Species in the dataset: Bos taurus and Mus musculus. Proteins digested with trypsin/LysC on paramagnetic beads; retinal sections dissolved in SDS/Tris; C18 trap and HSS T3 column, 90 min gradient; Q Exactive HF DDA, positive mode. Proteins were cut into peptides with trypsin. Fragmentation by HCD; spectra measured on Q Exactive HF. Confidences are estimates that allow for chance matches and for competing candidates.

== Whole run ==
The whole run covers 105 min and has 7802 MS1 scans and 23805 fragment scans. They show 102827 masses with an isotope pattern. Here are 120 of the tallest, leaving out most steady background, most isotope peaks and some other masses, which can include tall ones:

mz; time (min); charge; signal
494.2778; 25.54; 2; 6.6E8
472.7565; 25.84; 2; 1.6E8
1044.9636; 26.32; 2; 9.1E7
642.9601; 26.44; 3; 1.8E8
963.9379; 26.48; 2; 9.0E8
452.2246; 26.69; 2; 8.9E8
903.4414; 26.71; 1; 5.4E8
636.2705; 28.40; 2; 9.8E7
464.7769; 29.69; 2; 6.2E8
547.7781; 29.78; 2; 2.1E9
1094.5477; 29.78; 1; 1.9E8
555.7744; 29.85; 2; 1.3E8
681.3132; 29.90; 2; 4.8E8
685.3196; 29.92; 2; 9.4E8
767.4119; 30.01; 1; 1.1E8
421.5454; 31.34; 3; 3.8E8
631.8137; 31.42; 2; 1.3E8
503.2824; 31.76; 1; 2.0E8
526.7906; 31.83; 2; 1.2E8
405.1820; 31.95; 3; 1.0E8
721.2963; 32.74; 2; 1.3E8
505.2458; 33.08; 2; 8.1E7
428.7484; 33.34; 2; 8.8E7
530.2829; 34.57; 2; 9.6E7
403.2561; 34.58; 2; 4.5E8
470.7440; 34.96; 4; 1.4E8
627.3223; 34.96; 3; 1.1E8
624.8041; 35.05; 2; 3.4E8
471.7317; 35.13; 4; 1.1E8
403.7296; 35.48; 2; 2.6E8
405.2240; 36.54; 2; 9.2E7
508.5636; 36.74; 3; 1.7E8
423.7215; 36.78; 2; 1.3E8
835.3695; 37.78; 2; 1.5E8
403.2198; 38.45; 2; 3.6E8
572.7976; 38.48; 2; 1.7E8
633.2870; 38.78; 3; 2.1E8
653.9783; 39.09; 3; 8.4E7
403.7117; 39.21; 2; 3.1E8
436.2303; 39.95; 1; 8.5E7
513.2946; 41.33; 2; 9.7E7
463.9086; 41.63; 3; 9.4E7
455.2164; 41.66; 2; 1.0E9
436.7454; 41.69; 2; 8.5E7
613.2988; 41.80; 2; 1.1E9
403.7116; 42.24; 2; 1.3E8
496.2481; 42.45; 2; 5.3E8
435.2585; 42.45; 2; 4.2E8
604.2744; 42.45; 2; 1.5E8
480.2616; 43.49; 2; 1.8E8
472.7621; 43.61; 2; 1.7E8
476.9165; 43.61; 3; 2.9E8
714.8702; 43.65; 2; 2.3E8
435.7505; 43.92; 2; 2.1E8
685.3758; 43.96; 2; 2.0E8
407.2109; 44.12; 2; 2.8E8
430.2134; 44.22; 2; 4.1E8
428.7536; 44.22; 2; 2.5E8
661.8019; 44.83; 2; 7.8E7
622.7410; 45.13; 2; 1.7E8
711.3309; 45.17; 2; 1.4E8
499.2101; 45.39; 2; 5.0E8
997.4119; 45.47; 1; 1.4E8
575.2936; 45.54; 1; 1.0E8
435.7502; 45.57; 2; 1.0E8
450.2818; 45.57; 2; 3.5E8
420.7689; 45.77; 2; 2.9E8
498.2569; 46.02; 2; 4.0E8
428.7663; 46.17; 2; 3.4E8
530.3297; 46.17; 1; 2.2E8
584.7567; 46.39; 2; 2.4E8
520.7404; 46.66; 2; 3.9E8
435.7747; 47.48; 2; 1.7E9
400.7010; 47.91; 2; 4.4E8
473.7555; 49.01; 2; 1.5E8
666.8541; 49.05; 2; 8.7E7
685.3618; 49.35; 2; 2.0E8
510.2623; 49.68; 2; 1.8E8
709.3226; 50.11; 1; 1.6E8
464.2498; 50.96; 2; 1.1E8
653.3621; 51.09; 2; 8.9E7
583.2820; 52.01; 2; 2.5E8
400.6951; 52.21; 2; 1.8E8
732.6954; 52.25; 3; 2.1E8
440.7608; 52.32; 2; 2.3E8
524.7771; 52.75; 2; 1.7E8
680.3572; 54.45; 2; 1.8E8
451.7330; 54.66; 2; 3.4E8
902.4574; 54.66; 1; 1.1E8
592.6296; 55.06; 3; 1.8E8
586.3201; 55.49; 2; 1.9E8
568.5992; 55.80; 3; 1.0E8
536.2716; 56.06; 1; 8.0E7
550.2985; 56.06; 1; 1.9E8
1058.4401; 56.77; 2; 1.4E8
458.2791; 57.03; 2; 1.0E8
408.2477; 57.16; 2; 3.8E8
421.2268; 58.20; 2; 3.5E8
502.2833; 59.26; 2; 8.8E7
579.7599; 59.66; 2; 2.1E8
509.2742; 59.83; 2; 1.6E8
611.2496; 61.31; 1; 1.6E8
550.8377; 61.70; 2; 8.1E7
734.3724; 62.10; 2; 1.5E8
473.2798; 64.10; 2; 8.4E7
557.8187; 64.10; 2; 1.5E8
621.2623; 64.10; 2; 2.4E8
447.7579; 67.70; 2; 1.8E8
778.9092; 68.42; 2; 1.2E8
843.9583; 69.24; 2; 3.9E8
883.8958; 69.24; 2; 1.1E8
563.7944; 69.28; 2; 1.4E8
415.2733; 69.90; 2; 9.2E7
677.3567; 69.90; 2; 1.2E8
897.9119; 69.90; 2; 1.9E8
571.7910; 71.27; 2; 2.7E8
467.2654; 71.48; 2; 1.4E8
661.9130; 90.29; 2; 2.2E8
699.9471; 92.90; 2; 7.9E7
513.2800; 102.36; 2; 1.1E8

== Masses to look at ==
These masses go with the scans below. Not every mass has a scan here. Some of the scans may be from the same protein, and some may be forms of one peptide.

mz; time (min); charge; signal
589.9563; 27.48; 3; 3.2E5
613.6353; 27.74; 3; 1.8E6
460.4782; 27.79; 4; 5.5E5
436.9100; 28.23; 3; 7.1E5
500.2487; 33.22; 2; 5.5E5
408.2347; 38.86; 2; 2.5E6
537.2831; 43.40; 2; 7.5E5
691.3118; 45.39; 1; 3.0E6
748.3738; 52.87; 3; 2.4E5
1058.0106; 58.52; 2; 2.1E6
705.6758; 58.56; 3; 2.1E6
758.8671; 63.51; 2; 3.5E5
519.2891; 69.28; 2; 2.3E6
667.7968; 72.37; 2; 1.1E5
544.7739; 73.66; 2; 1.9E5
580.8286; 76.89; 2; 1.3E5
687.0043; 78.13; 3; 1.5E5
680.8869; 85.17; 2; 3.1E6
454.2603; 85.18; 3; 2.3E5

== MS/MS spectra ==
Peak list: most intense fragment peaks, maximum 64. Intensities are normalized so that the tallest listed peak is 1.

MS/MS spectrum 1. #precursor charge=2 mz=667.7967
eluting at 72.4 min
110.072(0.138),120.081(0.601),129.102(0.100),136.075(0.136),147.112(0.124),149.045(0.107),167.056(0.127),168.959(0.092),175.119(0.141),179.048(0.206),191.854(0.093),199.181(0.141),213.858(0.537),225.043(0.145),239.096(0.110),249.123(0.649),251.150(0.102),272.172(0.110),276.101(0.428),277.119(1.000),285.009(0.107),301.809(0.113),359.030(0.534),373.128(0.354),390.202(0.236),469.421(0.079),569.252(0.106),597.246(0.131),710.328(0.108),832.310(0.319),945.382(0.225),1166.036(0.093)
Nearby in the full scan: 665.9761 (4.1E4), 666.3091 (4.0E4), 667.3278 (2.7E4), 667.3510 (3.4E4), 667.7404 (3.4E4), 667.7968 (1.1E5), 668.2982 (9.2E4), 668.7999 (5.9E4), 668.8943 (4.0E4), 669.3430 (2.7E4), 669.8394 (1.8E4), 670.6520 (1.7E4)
Peak identities:
- 179.05: y1 +C[Carbamidomethyl]
- 373.13: y3 +HG
- 832.31: y7
- 945.38: y8 +L
- 277.12: b2 +FE
- 390.20: b3 +L
- 597.25: y5-H2O
- 249.12: a2
- 251.15: int(LH)
- 110.07: Imm-H
- 120.08: Imm-F
Best match: FELLGC[Carbamidomethyl]ELHGC[Carbamidomethyl] [very strong]

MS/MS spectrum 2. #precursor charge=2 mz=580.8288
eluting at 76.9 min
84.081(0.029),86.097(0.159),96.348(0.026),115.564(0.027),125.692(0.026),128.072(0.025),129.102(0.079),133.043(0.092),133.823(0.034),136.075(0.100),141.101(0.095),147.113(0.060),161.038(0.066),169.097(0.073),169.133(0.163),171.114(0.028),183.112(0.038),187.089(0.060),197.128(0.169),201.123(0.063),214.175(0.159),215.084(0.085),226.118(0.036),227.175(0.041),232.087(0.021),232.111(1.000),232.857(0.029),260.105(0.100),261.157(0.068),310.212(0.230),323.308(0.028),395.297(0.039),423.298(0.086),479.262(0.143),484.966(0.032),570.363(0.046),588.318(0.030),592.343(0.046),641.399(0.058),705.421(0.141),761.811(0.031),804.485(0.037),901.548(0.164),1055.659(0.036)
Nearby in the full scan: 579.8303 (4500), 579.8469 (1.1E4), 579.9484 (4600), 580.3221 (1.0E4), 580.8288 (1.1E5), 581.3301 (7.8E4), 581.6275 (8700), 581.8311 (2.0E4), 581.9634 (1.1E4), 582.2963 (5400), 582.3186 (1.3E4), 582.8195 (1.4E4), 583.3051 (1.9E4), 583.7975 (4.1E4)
Peak identities:
- 147.11: y1 +K
- 261.16: y2 +N
- 479.26: y4 +FA
- 592.34: y5 +I
- 705.42: y6 +L
- 804.49: y7 +V
- 901.55: y8 +P
- 260.11: b2 +C[Carbamidomethyl]V
- 129.10: y1-H2O
- 133.04: a1
- 232.11: a2
- 169.13: int(VP-CO)
- 197.13: int(VP)
- 227.18: int(LI)
- 310.21: int(PVL)
- 423.30: int(PVLI)
- 570.36: int(PVLIF)
- 641.40: int(PVLIFA)
- 84.08: Imm-K-NH3
- 86.10: Imm-L/I
Best match: C[Carbamidomethyl]VPVLIFANK [very strong]

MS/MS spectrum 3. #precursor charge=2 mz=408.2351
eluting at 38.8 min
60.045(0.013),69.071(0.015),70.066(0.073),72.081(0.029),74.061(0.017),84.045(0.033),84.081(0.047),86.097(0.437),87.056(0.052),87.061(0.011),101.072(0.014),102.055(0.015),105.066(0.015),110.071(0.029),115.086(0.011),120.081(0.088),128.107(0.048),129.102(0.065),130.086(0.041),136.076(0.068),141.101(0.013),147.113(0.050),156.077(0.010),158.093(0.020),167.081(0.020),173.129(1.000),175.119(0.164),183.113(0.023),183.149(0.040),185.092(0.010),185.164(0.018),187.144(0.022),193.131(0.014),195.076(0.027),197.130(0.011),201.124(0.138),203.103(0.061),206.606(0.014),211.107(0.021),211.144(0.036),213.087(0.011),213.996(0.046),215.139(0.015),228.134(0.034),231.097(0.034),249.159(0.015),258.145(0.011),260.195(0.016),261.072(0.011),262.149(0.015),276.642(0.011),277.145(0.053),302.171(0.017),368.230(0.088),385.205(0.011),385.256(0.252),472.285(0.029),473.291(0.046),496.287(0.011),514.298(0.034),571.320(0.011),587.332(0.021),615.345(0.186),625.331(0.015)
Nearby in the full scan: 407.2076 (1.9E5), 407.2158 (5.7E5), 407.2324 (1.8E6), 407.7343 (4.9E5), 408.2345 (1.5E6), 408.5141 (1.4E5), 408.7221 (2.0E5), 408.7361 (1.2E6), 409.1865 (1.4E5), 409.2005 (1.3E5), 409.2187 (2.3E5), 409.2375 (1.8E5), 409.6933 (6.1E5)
Peak identities:
- 175.12: y1 +R
- 385.26: y3 +PL
- 514.30: y4 +E
- 615.35: y5 +T
- 201.12: b2 +SI
- 302.17: b3 +T
- 158.09: y1-NH3
- 368.23: y3-NH3
- 496.29: y4-H2O
- 183.11: b2-H2O
- 60.05: a1
- 173.13: a2
- 183.15: int(PL-CO)
- 187.14: int(IT-CO)
- 197.13: int(IT-H2O)
- 203.10: int(TE-CO)
- 211.14: int(PL)
- 213.09: int(TE-H2O)
- 215.14: int(IT)
- 231.10: int(TE)
- 70.07: Imm-P
- 74.06: Imm-T
- 84.05: Imm-E-H2O
- 86.10: Imm-L/I
- 102.06: Imm-E
Best match: SITEPLR [moderate]; or SLTEPLR [very weak]
Leucine and isoleucine cannot be told apart here.

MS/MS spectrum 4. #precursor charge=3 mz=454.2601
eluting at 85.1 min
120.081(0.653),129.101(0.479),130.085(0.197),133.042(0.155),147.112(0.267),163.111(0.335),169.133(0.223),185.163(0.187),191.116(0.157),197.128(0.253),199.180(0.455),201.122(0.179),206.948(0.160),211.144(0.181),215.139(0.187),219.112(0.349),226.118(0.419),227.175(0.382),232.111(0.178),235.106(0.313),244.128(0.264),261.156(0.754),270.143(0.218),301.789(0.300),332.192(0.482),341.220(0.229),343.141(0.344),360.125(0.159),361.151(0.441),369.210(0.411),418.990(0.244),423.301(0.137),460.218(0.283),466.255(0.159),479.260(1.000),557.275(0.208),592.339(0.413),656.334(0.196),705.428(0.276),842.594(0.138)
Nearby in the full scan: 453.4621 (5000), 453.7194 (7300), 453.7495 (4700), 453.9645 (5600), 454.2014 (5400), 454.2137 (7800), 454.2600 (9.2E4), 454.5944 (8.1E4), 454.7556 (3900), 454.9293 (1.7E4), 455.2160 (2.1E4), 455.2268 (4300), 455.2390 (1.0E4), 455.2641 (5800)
Compared with scan 2, the neutral mass is about 200.12 Da heavier. Shared peaks include that scan's y1, y2, y4, y5 and y6. Shifted by that mass: scan 2's b2 to 460.22 (b4 here).
Peak identities:
- 147.11: y1 +K
- 261.16: y2 +N
- 332.19: y3 +A
- 479.26: y4 +F
- 592.34: y5 +I
- 705.43: y6 +L
- 201.12: b2 +LS
- 361.15: b3 +C[Carbamidomethyl]
- 460.22: b4 +V
- 557.28: b5 +P
- 656.33: b6 +V
- 129.10: y1-H2O
- 130.09: y1-NH3
- 244.13: y2-NH3
- 343.14: b3-H2O
- 169.13: int(VP-CO)
- 191.12: int(FA-CO)
- 197.13: int(VP)
- 199.18: int(LI-CO)
- 219.11: int(FA)
- 227.18: int(LI)
- 120.08: Imm-F
- 133.04: Imm-C(cam)
Best match: LSC[Carbamidomethyl]VPVLIFANK [very strong]

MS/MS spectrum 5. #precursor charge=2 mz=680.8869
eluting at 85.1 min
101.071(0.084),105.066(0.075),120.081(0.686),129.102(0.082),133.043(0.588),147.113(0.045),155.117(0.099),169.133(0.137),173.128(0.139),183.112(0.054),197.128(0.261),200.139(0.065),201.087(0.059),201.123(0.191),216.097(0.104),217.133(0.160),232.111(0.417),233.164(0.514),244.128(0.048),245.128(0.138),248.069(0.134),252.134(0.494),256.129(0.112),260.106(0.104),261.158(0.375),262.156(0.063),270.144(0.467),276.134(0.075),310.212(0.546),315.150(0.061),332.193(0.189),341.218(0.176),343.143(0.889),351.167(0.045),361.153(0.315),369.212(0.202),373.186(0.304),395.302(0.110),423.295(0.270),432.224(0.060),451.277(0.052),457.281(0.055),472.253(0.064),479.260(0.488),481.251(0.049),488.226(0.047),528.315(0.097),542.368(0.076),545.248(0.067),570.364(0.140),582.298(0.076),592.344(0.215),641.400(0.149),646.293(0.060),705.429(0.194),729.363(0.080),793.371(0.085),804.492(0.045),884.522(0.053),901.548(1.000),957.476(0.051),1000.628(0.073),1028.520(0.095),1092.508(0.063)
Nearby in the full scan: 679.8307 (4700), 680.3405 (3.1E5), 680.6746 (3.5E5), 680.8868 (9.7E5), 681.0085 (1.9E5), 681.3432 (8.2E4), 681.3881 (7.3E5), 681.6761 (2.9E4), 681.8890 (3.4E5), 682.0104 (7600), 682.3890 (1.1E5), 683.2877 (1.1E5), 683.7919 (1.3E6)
Same neutral mass as scan 4, at another charge and at about the same time. The peaks in common include scan 4's b2, b3, y1, y2, y3, y4, y5 and y6.
Peak identities:
- 147.11: y1 +K
- 261.16: y2 +N
- 332.19: y3 +A
- 479.26: y4 +F
- 592.34: y5 +I
- 705.43: y6 +L
- 804.49: y7 +V
- 901.55: y8 +P
- 451.28: y8++
- 1000.63: y9 +V
- 201.12: b2 +LS
- 361.15: b3 +C[Carbamidomethyl]
- 129.10: y1-H2O
- 244.13: y2-NH3
- 884.52: y8-NH3
- 183.11: b2-H2O
- 343.14: b3-H2O
- 173.13: a2
- 169.13: int(VP-CO)
- 197.13: int(VP)
- 232.11: int(C[Carbamidomethyl]V-CO)
- 248.07: int(SC[Carbamidomethyl])
- 260.11: int(C[Carbamidomethyl]V)
- 310.21: int(PVL)
- 423.30: int(PVLI)
- 570.36: int(PVLIF)
- 641.40: int(PVLIFA)
- 120.08: Imm-F
- 133.04: Imm-C(cam)
Best match: LSC[Carbamidomethyl]VPVLIFANK [very strong]
Further peaks fit a co-eluting peptide: FLSQPFQVAEVFTGHM[Oxidation]GK [z=3] - y3 351.17, y4 488.23, y5 545.25, y6 646.29, y10 1092.51

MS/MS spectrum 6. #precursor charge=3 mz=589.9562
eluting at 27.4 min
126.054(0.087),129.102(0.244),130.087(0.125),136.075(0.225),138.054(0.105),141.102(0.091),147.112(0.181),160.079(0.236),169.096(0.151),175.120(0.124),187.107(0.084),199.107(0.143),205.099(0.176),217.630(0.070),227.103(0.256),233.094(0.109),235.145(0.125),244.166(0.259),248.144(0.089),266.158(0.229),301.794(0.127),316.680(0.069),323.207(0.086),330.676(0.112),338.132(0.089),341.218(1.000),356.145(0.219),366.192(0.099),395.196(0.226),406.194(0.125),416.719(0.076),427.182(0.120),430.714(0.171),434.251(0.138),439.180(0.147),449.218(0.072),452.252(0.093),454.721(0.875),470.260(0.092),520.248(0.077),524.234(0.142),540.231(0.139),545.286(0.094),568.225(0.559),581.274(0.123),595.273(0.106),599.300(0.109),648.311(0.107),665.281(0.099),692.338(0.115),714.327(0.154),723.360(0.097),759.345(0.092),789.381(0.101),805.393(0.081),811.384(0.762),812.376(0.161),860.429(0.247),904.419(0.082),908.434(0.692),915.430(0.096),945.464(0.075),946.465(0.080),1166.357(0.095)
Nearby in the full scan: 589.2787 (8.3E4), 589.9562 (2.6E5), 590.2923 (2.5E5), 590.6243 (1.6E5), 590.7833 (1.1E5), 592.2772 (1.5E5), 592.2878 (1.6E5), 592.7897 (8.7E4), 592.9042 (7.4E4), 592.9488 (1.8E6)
Peak identities:
- 147.11: y1 +K
- 244.17: y2 +P
- 341.22: y3 +P
- 470.26: y4 +E
- 599.30: y5 +E
- 714.33: y6 +D
- 811.38: y7 +P
- 406.19: y7++
- 908.43: y8 +P
- 454.72: y8++
- 266.16: b2 +HK
- 434.25: b4 +PA
- 217.63: b4++
- 330.68: b6++ +PE
- 789.38: b7 +E
- 395.20: b7++
- 860.43: b8 +A
- 430.71: b8++
- 129.10: y1-H2O
- 130.09: y1-NH3
- 323.21: y3-H2O
- 452.25: y4-H2O
- 141.10: int(PA-CO)
- 169.10: int(PA)
- 199.11: int(PE-CO)
- 227.10: int(PE)
- 338.13: int(PEE-H2O)
- 356.15: int(PEE)
- 427.18: int(APEE)
- 439.18: int(PPDE)
- 524.23: int(PAPEE)
- 568.23: int(PPDEE)
- 595.27: int(PAPEEA)
Best match: HKPAPEEAPPDEEPPK [very strong]

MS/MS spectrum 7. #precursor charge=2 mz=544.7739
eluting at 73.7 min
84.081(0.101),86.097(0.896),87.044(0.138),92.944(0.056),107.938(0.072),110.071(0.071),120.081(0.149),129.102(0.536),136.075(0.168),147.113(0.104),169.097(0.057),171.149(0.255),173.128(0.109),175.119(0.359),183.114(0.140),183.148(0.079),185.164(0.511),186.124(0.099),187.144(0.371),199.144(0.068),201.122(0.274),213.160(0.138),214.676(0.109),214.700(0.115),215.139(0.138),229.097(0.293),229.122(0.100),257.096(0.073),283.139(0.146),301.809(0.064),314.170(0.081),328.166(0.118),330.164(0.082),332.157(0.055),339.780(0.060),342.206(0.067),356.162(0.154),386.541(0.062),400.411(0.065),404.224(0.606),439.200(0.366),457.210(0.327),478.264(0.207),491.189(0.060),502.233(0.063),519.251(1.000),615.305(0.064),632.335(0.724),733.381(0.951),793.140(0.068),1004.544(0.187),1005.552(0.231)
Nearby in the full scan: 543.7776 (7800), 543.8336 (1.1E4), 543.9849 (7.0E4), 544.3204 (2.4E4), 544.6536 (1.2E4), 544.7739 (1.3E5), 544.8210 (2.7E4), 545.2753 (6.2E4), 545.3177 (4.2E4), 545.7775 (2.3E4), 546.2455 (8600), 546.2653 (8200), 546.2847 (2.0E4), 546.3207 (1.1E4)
Peak identities:
- 175.12: y1 +R
- 404.22: y3 +TQ
- 519.25: y4 +D
- 632.34: y5 +L
- 733.38: y6 +T
- 257.10: b2 +C[Pyro-carbamidomethyl]L
- 356.16: b3 +V
- 457.21: b4 +T
- 615.31: y5-NH3
- 439.20: b4-H2O
- 229.10: a2
- 328.17: a3
- 173.13: int(VT-CO)
- 183.11: int(VT-H2O)
- 185.16: int(LV-CO)
- 187.14: int(TL-CO)
- 201.12: int(VT)
- 213.16: int(LV)
- 215.14: int(TL)
- 330.16: int(TLD)
- 86.10: Imm-L/I
Best match: C[Pyro-carbamidomethyl]LVTLDTQR [moderate]

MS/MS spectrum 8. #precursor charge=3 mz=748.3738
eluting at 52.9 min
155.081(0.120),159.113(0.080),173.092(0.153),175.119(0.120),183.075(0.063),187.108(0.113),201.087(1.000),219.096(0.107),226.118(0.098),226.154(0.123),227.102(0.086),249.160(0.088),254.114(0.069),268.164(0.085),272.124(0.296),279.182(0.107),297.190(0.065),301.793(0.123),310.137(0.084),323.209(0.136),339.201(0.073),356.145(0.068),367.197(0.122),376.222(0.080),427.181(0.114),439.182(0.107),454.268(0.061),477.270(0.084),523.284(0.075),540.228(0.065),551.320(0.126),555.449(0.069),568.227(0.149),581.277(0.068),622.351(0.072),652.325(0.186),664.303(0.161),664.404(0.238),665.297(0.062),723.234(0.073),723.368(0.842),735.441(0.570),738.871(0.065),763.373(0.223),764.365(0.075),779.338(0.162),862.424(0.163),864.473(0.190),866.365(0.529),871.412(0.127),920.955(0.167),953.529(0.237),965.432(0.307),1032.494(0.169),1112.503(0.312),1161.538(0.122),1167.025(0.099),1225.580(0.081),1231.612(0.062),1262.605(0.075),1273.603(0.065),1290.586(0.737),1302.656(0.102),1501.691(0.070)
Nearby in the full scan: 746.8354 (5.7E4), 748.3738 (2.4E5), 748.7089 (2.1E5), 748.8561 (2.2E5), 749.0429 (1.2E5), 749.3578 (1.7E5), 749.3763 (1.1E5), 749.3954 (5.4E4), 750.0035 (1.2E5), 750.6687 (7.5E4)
Peak identities:
- 219.10: y2 +EA
- 953.53: y9
- 477.27: y9++
- 226.15: b2 +KP
- 297.19: b3 +A
- 523.28: b5 +PE
- 652.33: b6 +E
- 723.37: b7 +A
- 1032.49: b10 +PPD
- 1161.54: b11 +E
- 581.28: b11++
- 1290.59: b12 +E
- 871.41: b16++
- 920.96: b17++ +V
- 201.09: y2-H2O
- 272.12: y3-H2O
- 279.18: b3-H2O
- 227.10: int(PE)
- 310.14: int(PPD)
- 323.21: int(PPK)
- 356.15: int(PEE)
- 427.18: int(APEE)
- 439.18: int(PPDE)
- 454.27: int(PKEV)
- 551.32: int(PPKEV)
- 568.23: int(PPDEE)
- 664.40: int(PPKEVL)
Best match: KPAPEEAPPDEEPPKEVLAEA [very strong]

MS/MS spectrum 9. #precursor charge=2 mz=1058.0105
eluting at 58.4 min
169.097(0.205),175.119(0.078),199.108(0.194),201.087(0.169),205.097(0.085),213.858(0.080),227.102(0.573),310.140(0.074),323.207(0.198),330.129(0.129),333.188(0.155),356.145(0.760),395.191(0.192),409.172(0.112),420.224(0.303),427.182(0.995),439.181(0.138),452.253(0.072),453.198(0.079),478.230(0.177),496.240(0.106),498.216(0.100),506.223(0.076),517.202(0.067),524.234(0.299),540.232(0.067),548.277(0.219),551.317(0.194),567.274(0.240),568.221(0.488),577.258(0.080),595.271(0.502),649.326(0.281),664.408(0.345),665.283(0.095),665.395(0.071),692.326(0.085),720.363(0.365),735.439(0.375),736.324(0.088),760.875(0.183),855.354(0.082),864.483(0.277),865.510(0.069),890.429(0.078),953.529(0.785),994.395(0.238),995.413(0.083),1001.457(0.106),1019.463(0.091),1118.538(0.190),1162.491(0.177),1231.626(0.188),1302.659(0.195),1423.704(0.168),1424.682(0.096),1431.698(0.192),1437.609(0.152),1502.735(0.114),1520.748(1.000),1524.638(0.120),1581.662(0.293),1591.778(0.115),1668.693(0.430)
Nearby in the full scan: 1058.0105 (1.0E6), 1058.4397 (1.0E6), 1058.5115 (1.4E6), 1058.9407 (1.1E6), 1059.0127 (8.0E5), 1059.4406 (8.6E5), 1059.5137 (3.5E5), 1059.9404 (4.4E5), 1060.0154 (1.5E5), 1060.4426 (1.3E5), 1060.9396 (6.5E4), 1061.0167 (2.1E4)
Relative to scan 8, this peptide measures about 128.09 Da lighter. The peaks in common include scan 8's y9. Shifted by that mass: that scan's b3 to 169.10 (b2 here), b5 to 395.19 (b4 here), b6 to 524.23 (b5 here), b7 to 595.27 (b6 here), b12 to 1162.49 (b11 here).
Peak identities:
- 953.53: y9
- 1423.70: y13
- 1520.75: y14 +P
- 760.88: y14++
- 1591.78: y15 +A
- 169.10: b2 +PA
- 395.19: b4 +PE
- 524.23: b5 +E
- 595.27: b6 +A
- 692.33: b7 +P
- 1162.49: b11
- 201.09: y2-H2O
- 1502.74: y14-H2O
- 506.22: b5-H2O
- 577.26: b6-H2O
- 496.24: a5
- 567.27: a6
- 310.14: int(PPD)
- 323.21: int(PPK)
- 330.13: int(EEA)
- 356.15: int(PEE)
- 427.18: int(APEE)
- 439.18: int(PPDE)
- 452.25: int(EPPK)
- 453.20: int(EEPP)
- 551.32: int(PPKEV)
- 568.22: int(PPDEE)
Best match: PAPEEAPPDEEPPKEVLAEA [strong]

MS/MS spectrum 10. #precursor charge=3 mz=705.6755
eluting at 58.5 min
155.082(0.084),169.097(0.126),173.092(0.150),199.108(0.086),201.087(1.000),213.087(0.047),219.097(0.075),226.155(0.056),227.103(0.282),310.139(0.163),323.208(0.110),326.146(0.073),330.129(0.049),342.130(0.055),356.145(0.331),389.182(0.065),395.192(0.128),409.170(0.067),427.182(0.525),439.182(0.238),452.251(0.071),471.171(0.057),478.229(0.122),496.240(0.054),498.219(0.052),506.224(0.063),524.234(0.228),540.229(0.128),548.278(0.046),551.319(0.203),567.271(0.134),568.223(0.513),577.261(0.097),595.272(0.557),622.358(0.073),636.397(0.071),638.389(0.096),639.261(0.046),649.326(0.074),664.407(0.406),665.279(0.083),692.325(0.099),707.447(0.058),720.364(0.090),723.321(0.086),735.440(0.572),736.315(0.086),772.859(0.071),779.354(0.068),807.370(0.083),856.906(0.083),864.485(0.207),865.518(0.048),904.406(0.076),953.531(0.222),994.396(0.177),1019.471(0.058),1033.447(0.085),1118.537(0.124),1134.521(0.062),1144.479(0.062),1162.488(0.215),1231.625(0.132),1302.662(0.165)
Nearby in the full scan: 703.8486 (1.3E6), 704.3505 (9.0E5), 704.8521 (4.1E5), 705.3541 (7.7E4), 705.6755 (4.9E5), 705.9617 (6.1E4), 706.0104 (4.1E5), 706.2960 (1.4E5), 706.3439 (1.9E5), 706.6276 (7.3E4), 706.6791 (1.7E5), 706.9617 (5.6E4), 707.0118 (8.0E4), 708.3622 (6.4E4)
The same neutral mass as scan 9, in a different charge state and at about the same time. Shared peaks include scan 9's b2, b4, b5, b6, b7, b11 and y9.
Peak identities:
- 219.10: y2 +EA
- 953.53: y9
- 169.10: b2 +PA
- 395.19: b4 +PE
- 524.23: b5 +E
- 595.27: b6 +A
- 692.33: b7 +P
- 904.41: b9 +PD
- 1033.45: b10 +E
- 1162.49: b11 +E
- 807.37: b15++
- 856.91: b16++ +V
- 201.09: y2-H2O
- 506.22: b5-H2O
- 577.26: b6-H2O
- 1144.48: b11-H2O
- 496.24: a5
- 310.14: int(PPD)
- 323.21: int(PPK)
- 330.13: int(EEA)
- 342.13: int(PDE)
- 356.15: int(PEE)
- 427.18: int(APEE)
- 439.18: int(PPDE)
- 452.25: int(EPPK)
- 471.17: int(PDEE)
- 551.32: int(PPKEV)
- 568.22: int(PPDEE)
- 638.39: int(PKEVLA)
- 664.41: int(PPKEVL)
- 665.28: int(PPDEEP)
Best match: PAPEEAPPDEEPPKEVLAEA [very strong]

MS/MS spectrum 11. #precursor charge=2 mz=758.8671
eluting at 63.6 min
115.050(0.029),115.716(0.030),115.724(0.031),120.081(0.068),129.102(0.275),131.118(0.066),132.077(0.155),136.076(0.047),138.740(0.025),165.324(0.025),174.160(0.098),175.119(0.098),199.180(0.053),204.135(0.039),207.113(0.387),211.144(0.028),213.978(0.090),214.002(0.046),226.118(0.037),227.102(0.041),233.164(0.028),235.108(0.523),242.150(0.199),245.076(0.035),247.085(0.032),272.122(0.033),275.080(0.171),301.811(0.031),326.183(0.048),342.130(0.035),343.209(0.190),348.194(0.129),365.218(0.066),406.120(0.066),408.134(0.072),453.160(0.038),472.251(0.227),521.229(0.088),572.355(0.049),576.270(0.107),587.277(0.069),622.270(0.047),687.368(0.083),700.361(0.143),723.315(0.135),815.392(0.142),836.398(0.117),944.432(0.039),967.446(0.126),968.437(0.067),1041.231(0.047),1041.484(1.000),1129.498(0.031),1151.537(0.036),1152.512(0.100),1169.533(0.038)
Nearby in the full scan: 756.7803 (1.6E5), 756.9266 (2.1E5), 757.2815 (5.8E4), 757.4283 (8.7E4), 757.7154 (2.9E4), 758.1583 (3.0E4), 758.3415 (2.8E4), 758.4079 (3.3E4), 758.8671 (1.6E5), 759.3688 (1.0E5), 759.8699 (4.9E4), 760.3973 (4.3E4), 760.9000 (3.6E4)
Peak identities:
- 175.12: y1 +R
- 343.21: y3 +PA
- 472.25: y4 +E
- 587.28: y5 +D
- 700.36: y6 +L
- 815.39: y7 +D
- 944.43: y8 +E
- 1041.48: y9 +P
- 1169.53: y10 +Q
- 235.11: b2 +SF
- 348.19: b3 +L
- 326.18: y3-NH3
- 1151.54: y10-H2O
- 1152.51: y10-NH3
- 576.27: y10-H2O++
- 207.11: a2
- 226.12: int(QP)
- 227.10: int(PE)
- 242.15: int(LQ)
- 245.08: int(ED)
- 342.13: int(PED)
- 120.08: Imm-F
Best match: SFLQPEDLDEPAR [very strong]

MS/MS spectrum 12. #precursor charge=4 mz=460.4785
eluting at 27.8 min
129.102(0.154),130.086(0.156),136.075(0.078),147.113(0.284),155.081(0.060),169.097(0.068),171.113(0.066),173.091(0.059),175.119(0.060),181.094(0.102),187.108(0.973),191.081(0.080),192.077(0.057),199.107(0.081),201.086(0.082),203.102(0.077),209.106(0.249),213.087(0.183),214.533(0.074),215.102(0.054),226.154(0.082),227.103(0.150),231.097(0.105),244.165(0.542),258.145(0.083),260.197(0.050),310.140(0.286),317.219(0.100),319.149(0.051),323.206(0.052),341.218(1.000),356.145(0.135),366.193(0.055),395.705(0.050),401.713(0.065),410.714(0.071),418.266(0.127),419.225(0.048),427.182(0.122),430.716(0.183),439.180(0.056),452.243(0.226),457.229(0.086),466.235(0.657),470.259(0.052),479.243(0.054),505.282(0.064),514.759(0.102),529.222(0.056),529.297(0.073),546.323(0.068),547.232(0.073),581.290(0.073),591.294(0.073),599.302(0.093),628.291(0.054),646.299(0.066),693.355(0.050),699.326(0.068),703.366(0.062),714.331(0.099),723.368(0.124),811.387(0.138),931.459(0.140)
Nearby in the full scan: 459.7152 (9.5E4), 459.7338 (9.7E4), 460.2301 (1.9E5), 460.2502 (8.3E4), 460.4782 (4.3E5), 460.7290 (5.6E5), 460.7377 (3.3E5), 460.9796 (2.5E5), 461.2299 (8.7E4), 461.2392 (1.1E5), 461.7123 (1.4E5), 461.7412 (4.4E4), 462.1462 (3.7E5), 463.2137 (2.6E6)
Relative to scan 6, this peptide measures about 71.04 Da heavier. The peaks in common include that scan's y1, y2, y3, y4, y5, y6 and y7. Shifted by that mass, divided by the ion's charge: scan 6's b4 to 505.28 (b5 here), b6++ to 366.19 (b7++ here), b7++ to 430.72 (b8++ here), b8 to 931.46 (b9 here), b8++ to 466.24 (b9++ here).
Peak identities:
- 147.11: y1 +K
- 244.17: y2 +P
- 341.22: y3 +P
- 171.11: y3++
- 470.26: y4 +E
- 599.30: y5 +E
- 714.33: y6 +D
- 811.39: y7 +P
- 209.11: b2 +AH
- 505.28: b5 +KPA
- 366.19: b7++ +PE
- 430.72: b8++ +E
- 931.46: b9 +A
- 466.24: b9++
- 514.76: b10++ +P
- 129.10: y1-H2O
- 130.09: y1-NH3
- 226.15: y2-H2O
- 323.21: y3-H2O
- 581.29: y5-H2O
- 457.23: b9-H2O++
- 169.10: int(PA)
- 173.09: int(EA-CO)
- 199.11: int(PE-CO)
- 201.09: int(EA)
- 213.09: int(PD)
- 227.10: int(PE)
- 310.14: int(PPD)
- 356.15: int(PEE)
- 427.18: int(APEE)
- 439.18: int(PPDE)
Best match: AHKPAPEEAPPDEEPPK [very strong]

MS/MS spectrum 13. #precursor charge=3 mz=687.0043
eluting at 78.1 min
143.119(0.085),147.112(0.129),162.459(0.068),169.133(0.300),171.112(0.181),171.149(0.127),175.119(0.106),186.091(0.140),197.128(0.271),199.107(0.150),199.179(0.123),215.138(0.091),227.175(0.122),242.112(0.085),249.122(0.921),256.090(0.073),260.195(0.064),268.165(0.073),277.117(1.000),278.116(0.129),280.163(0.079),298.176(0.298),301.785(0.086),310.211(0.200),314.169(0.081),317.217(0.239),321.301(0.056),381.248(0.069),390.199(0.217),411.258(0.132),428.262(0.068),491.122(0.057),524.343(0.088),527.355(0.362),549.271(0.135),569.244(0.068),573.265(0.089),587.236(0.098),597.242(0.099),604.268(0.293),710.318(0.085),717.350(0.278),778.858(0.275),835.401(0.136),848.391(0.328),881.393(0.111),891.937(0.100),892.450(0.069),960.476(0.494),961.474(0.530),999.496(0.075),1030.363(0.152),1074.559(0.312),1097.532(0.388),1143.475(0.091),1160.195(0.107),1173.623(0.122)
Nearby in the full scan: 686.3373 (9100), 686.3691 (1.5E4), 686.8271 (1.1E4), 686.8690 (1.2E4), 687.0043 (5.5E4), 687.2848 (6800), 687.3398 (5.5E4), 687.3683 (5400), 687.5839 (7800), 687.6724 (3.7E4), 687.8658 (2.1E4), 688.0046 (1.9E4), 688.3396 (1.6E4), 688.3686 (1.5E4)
Relative to scan 1, this peptide measures about 724.41 Da heavier. The peaks in common include that scan's b2 and b3. Moved by the same mass: scan 1's y3 to 1097.53 (y10 here).
Peak identities:
- 147.11: y1 +K
- 260.20: y2 +L
- 317.22: y3 +G
- 527.36: y5 +PL
- 960.48: y9
- 1097.53: y10 +H
- 549.27: y10++
- 778.86: y14++
- 835.40: y15++ +L
- 891.94: y16++ +L
- 277.12: b2 +FE
- 390.20: b3 +L
- 249.12: a2
- 143.12: int(LG-CO)
- 171.11: int(LG)
- 199.18: int(LL-CO)
- 227.18: int(LL)
- 268.17: int(PLG)
- 381.25: int(PLGL)
Best match: FELLGC[Carbamidomethyl]ELHGC[Carbamidomethyl]SEPLGLK [very strong]
Further peaks fit a co-eluting peptide: TPVLLMLGQEDR [z=2] - y1 175.12, b2 199.11, b3 298.18, b4 411.26, b5 524.34, y5 604.27, y6 717.35, y7 848.39, y8 961.47, y9 1074.56, y10 1173.62

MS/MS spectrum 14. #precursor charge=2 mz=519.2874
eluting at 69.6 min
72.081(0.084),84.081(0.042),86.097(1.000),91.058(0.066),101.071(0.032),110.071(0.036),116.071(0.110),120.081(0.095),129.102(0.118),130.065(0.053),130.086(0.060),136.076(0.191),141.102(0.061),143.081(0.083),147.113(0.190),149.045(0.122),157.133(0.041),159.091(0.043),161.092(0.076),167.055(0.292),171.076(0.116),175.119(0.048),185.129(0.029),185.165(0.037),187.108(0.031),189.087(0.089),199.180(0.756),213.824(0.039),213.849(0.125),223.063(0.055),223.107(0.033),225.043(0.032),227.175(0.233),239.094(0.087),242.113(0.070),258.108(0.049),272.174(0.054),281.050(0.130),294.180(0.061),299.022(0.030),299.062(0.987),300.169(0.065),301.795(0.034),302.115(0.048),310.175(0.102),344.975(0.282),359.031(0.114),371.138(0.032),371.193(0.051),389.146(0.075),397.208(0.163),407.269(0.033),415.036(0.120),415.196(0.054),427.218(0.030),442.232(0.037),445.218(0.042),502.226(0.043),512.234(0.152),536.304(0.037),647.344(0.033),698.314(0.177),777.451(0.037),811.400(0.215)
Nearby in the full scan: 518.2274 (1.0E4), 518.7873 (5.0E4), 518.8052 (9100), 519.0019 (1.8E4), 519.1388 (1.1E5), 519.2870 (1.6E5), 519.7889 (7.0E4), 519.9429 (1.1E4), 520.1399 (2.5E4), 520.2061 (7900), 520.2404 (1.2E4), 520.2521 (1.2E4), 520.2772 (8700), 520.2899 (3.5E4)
Peak identities:
- 185.13: y1 +R[Label:13C(6)15N(4)]
- 397.21: y3 +PD
- 512.23: y4 +D
- 698.31: y5 +W
- 811.40: y6 +L
- 227.18: b2 +LI
- 199.18: a2
- 415.20: int(LWD)
- 86.10: Imm-L/I
- 159.09: Imm-W
Best match: LILWDPDR[Label:13C(6)15N(4)] [very strong]

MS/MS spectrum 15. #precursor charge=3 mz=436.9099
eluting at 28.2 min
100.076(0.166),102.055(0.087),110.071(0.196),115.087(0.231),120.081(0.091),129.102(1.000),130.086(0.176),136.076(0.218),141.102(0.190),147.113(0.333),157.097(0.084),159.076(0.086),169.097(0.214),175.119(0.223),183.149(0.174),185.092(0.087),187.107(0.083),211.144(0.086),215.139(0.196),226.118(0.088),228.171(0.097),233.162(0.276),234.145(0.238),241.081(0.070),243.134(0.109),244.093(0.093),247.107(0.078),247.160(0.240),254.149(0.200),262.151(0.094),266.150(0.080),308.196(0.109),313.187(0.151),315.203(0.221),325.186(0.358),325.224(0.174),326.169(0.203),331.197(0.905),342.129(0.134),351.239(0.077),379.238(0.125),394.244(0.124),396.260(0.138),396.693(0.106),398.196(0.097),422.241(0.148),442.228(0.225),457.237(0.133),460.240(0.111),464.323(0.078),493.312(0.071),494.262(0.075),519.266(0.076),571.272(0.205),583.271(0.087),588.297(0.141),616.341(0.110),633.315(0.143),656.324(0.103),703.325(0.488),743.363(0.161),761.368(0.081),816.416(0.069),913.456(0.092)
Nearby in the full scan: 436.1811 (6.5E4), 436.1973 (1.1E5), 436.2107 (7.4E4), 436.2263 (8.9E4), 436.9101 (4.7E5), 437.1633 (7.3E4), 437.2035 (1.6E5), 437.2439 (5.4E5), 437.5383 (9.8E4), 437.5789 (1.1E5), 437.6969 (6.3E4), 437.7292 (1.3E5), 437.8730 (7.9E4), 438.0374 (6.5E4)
Peak identities:
- 147.11: y1 +K
- 460.24: y4 +TPD
- 816.42: y8
- 913.46: y9 +P
- 457.24: y9++
- 396.26: b4
- 493.31: b5 +P
- 247.16: b5++
- 129.10: y1-H2O
- 130.09: y1-NH3
- 442.23: y4-H2O
- 379.24: b4-NH3
Best match: GLPKPTASPTPDK [strong]

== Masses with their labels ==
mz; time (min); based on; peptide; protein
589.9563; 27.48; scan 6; HKPAPEEAPPDEEPPK; Rom1
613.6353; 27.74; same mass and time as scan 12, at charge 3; AHKPAPEEAPPDEEPPK; Rom1
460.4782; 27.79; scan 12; AHKPAPEEAPPDEEPPK; Rom1
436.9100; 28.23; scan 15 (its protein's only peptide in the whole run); GLPKPTASPTPDK; Lekr1 (rests on one peptide)
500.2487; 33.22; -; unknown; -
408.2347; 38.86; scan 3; SITEPLR (I or L uncertain); Nxnl1
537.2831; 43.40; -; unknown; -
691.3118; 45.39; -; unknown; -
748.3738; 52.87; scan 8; KPAPEEAPPDEEPPKEVLAEA; Rom1
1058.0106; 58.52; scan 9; PAPEEAPPDEEPPKEVLAEA; Rom1
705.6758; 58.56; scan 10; PAPEEAPPDEEPPKEVLAEA; Rom1
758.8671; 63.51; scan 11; SFLQPEDLDEPAR; Nxnl1
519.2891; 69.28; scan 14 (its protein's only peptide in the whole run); LILWDPDR[Label:13C(6)15N(4)]; Mpp2 (rests on one peptide)
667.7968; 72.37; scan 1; FELLGC[Carbamidomethyl]ELHGC[Carbamidomethyl]; Mfge8
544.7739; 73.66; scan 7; C[Pyro-carbamidomethyl]LVTLDTQR (uncertain); Mfge8, if the peptide is right
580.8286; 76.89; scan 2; C[Carbamidomethyl]VPVLIFANK; Arl3
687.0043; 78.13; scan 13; FELLGC[Carbamidomethyl]ELHGC[Carbamidomethyl]SEPLGLK; Mfge8
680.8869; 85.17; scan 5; LSC[Carbamidomethyl]VPVLIFANK; Arl3
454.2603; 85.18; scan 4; LSC[Carbamidomethyl]VPVLIFANK; Arl3

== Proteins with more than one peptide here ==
- Scans 1 and 13: 2 peptides of Lactadherin (Mfge8, P21956). These scans cover residues 298-315 of its 463 residues. Scan 7 may belong here too.
- Scans 2, 4 and 5: 2 peptides of ADP-ribosylation factor-like protein 3 (Arl3, Q9WUL7). These scans cover residues 116-127 of its 182 residues.
- Scans 3 and 11: 2 peptides of Nucleoredoxin-like protein 1 (Nxnl1, Q8VC33). These scans cover residues 162-174 and 176-182 of its 217 residues.
- Scans 6, 8, 9, 10 and 12: 4 peptides of Rod outer segment membrane protein 1 (Rom1, P32958). These scans cover residues 329-351 of its 351 residues.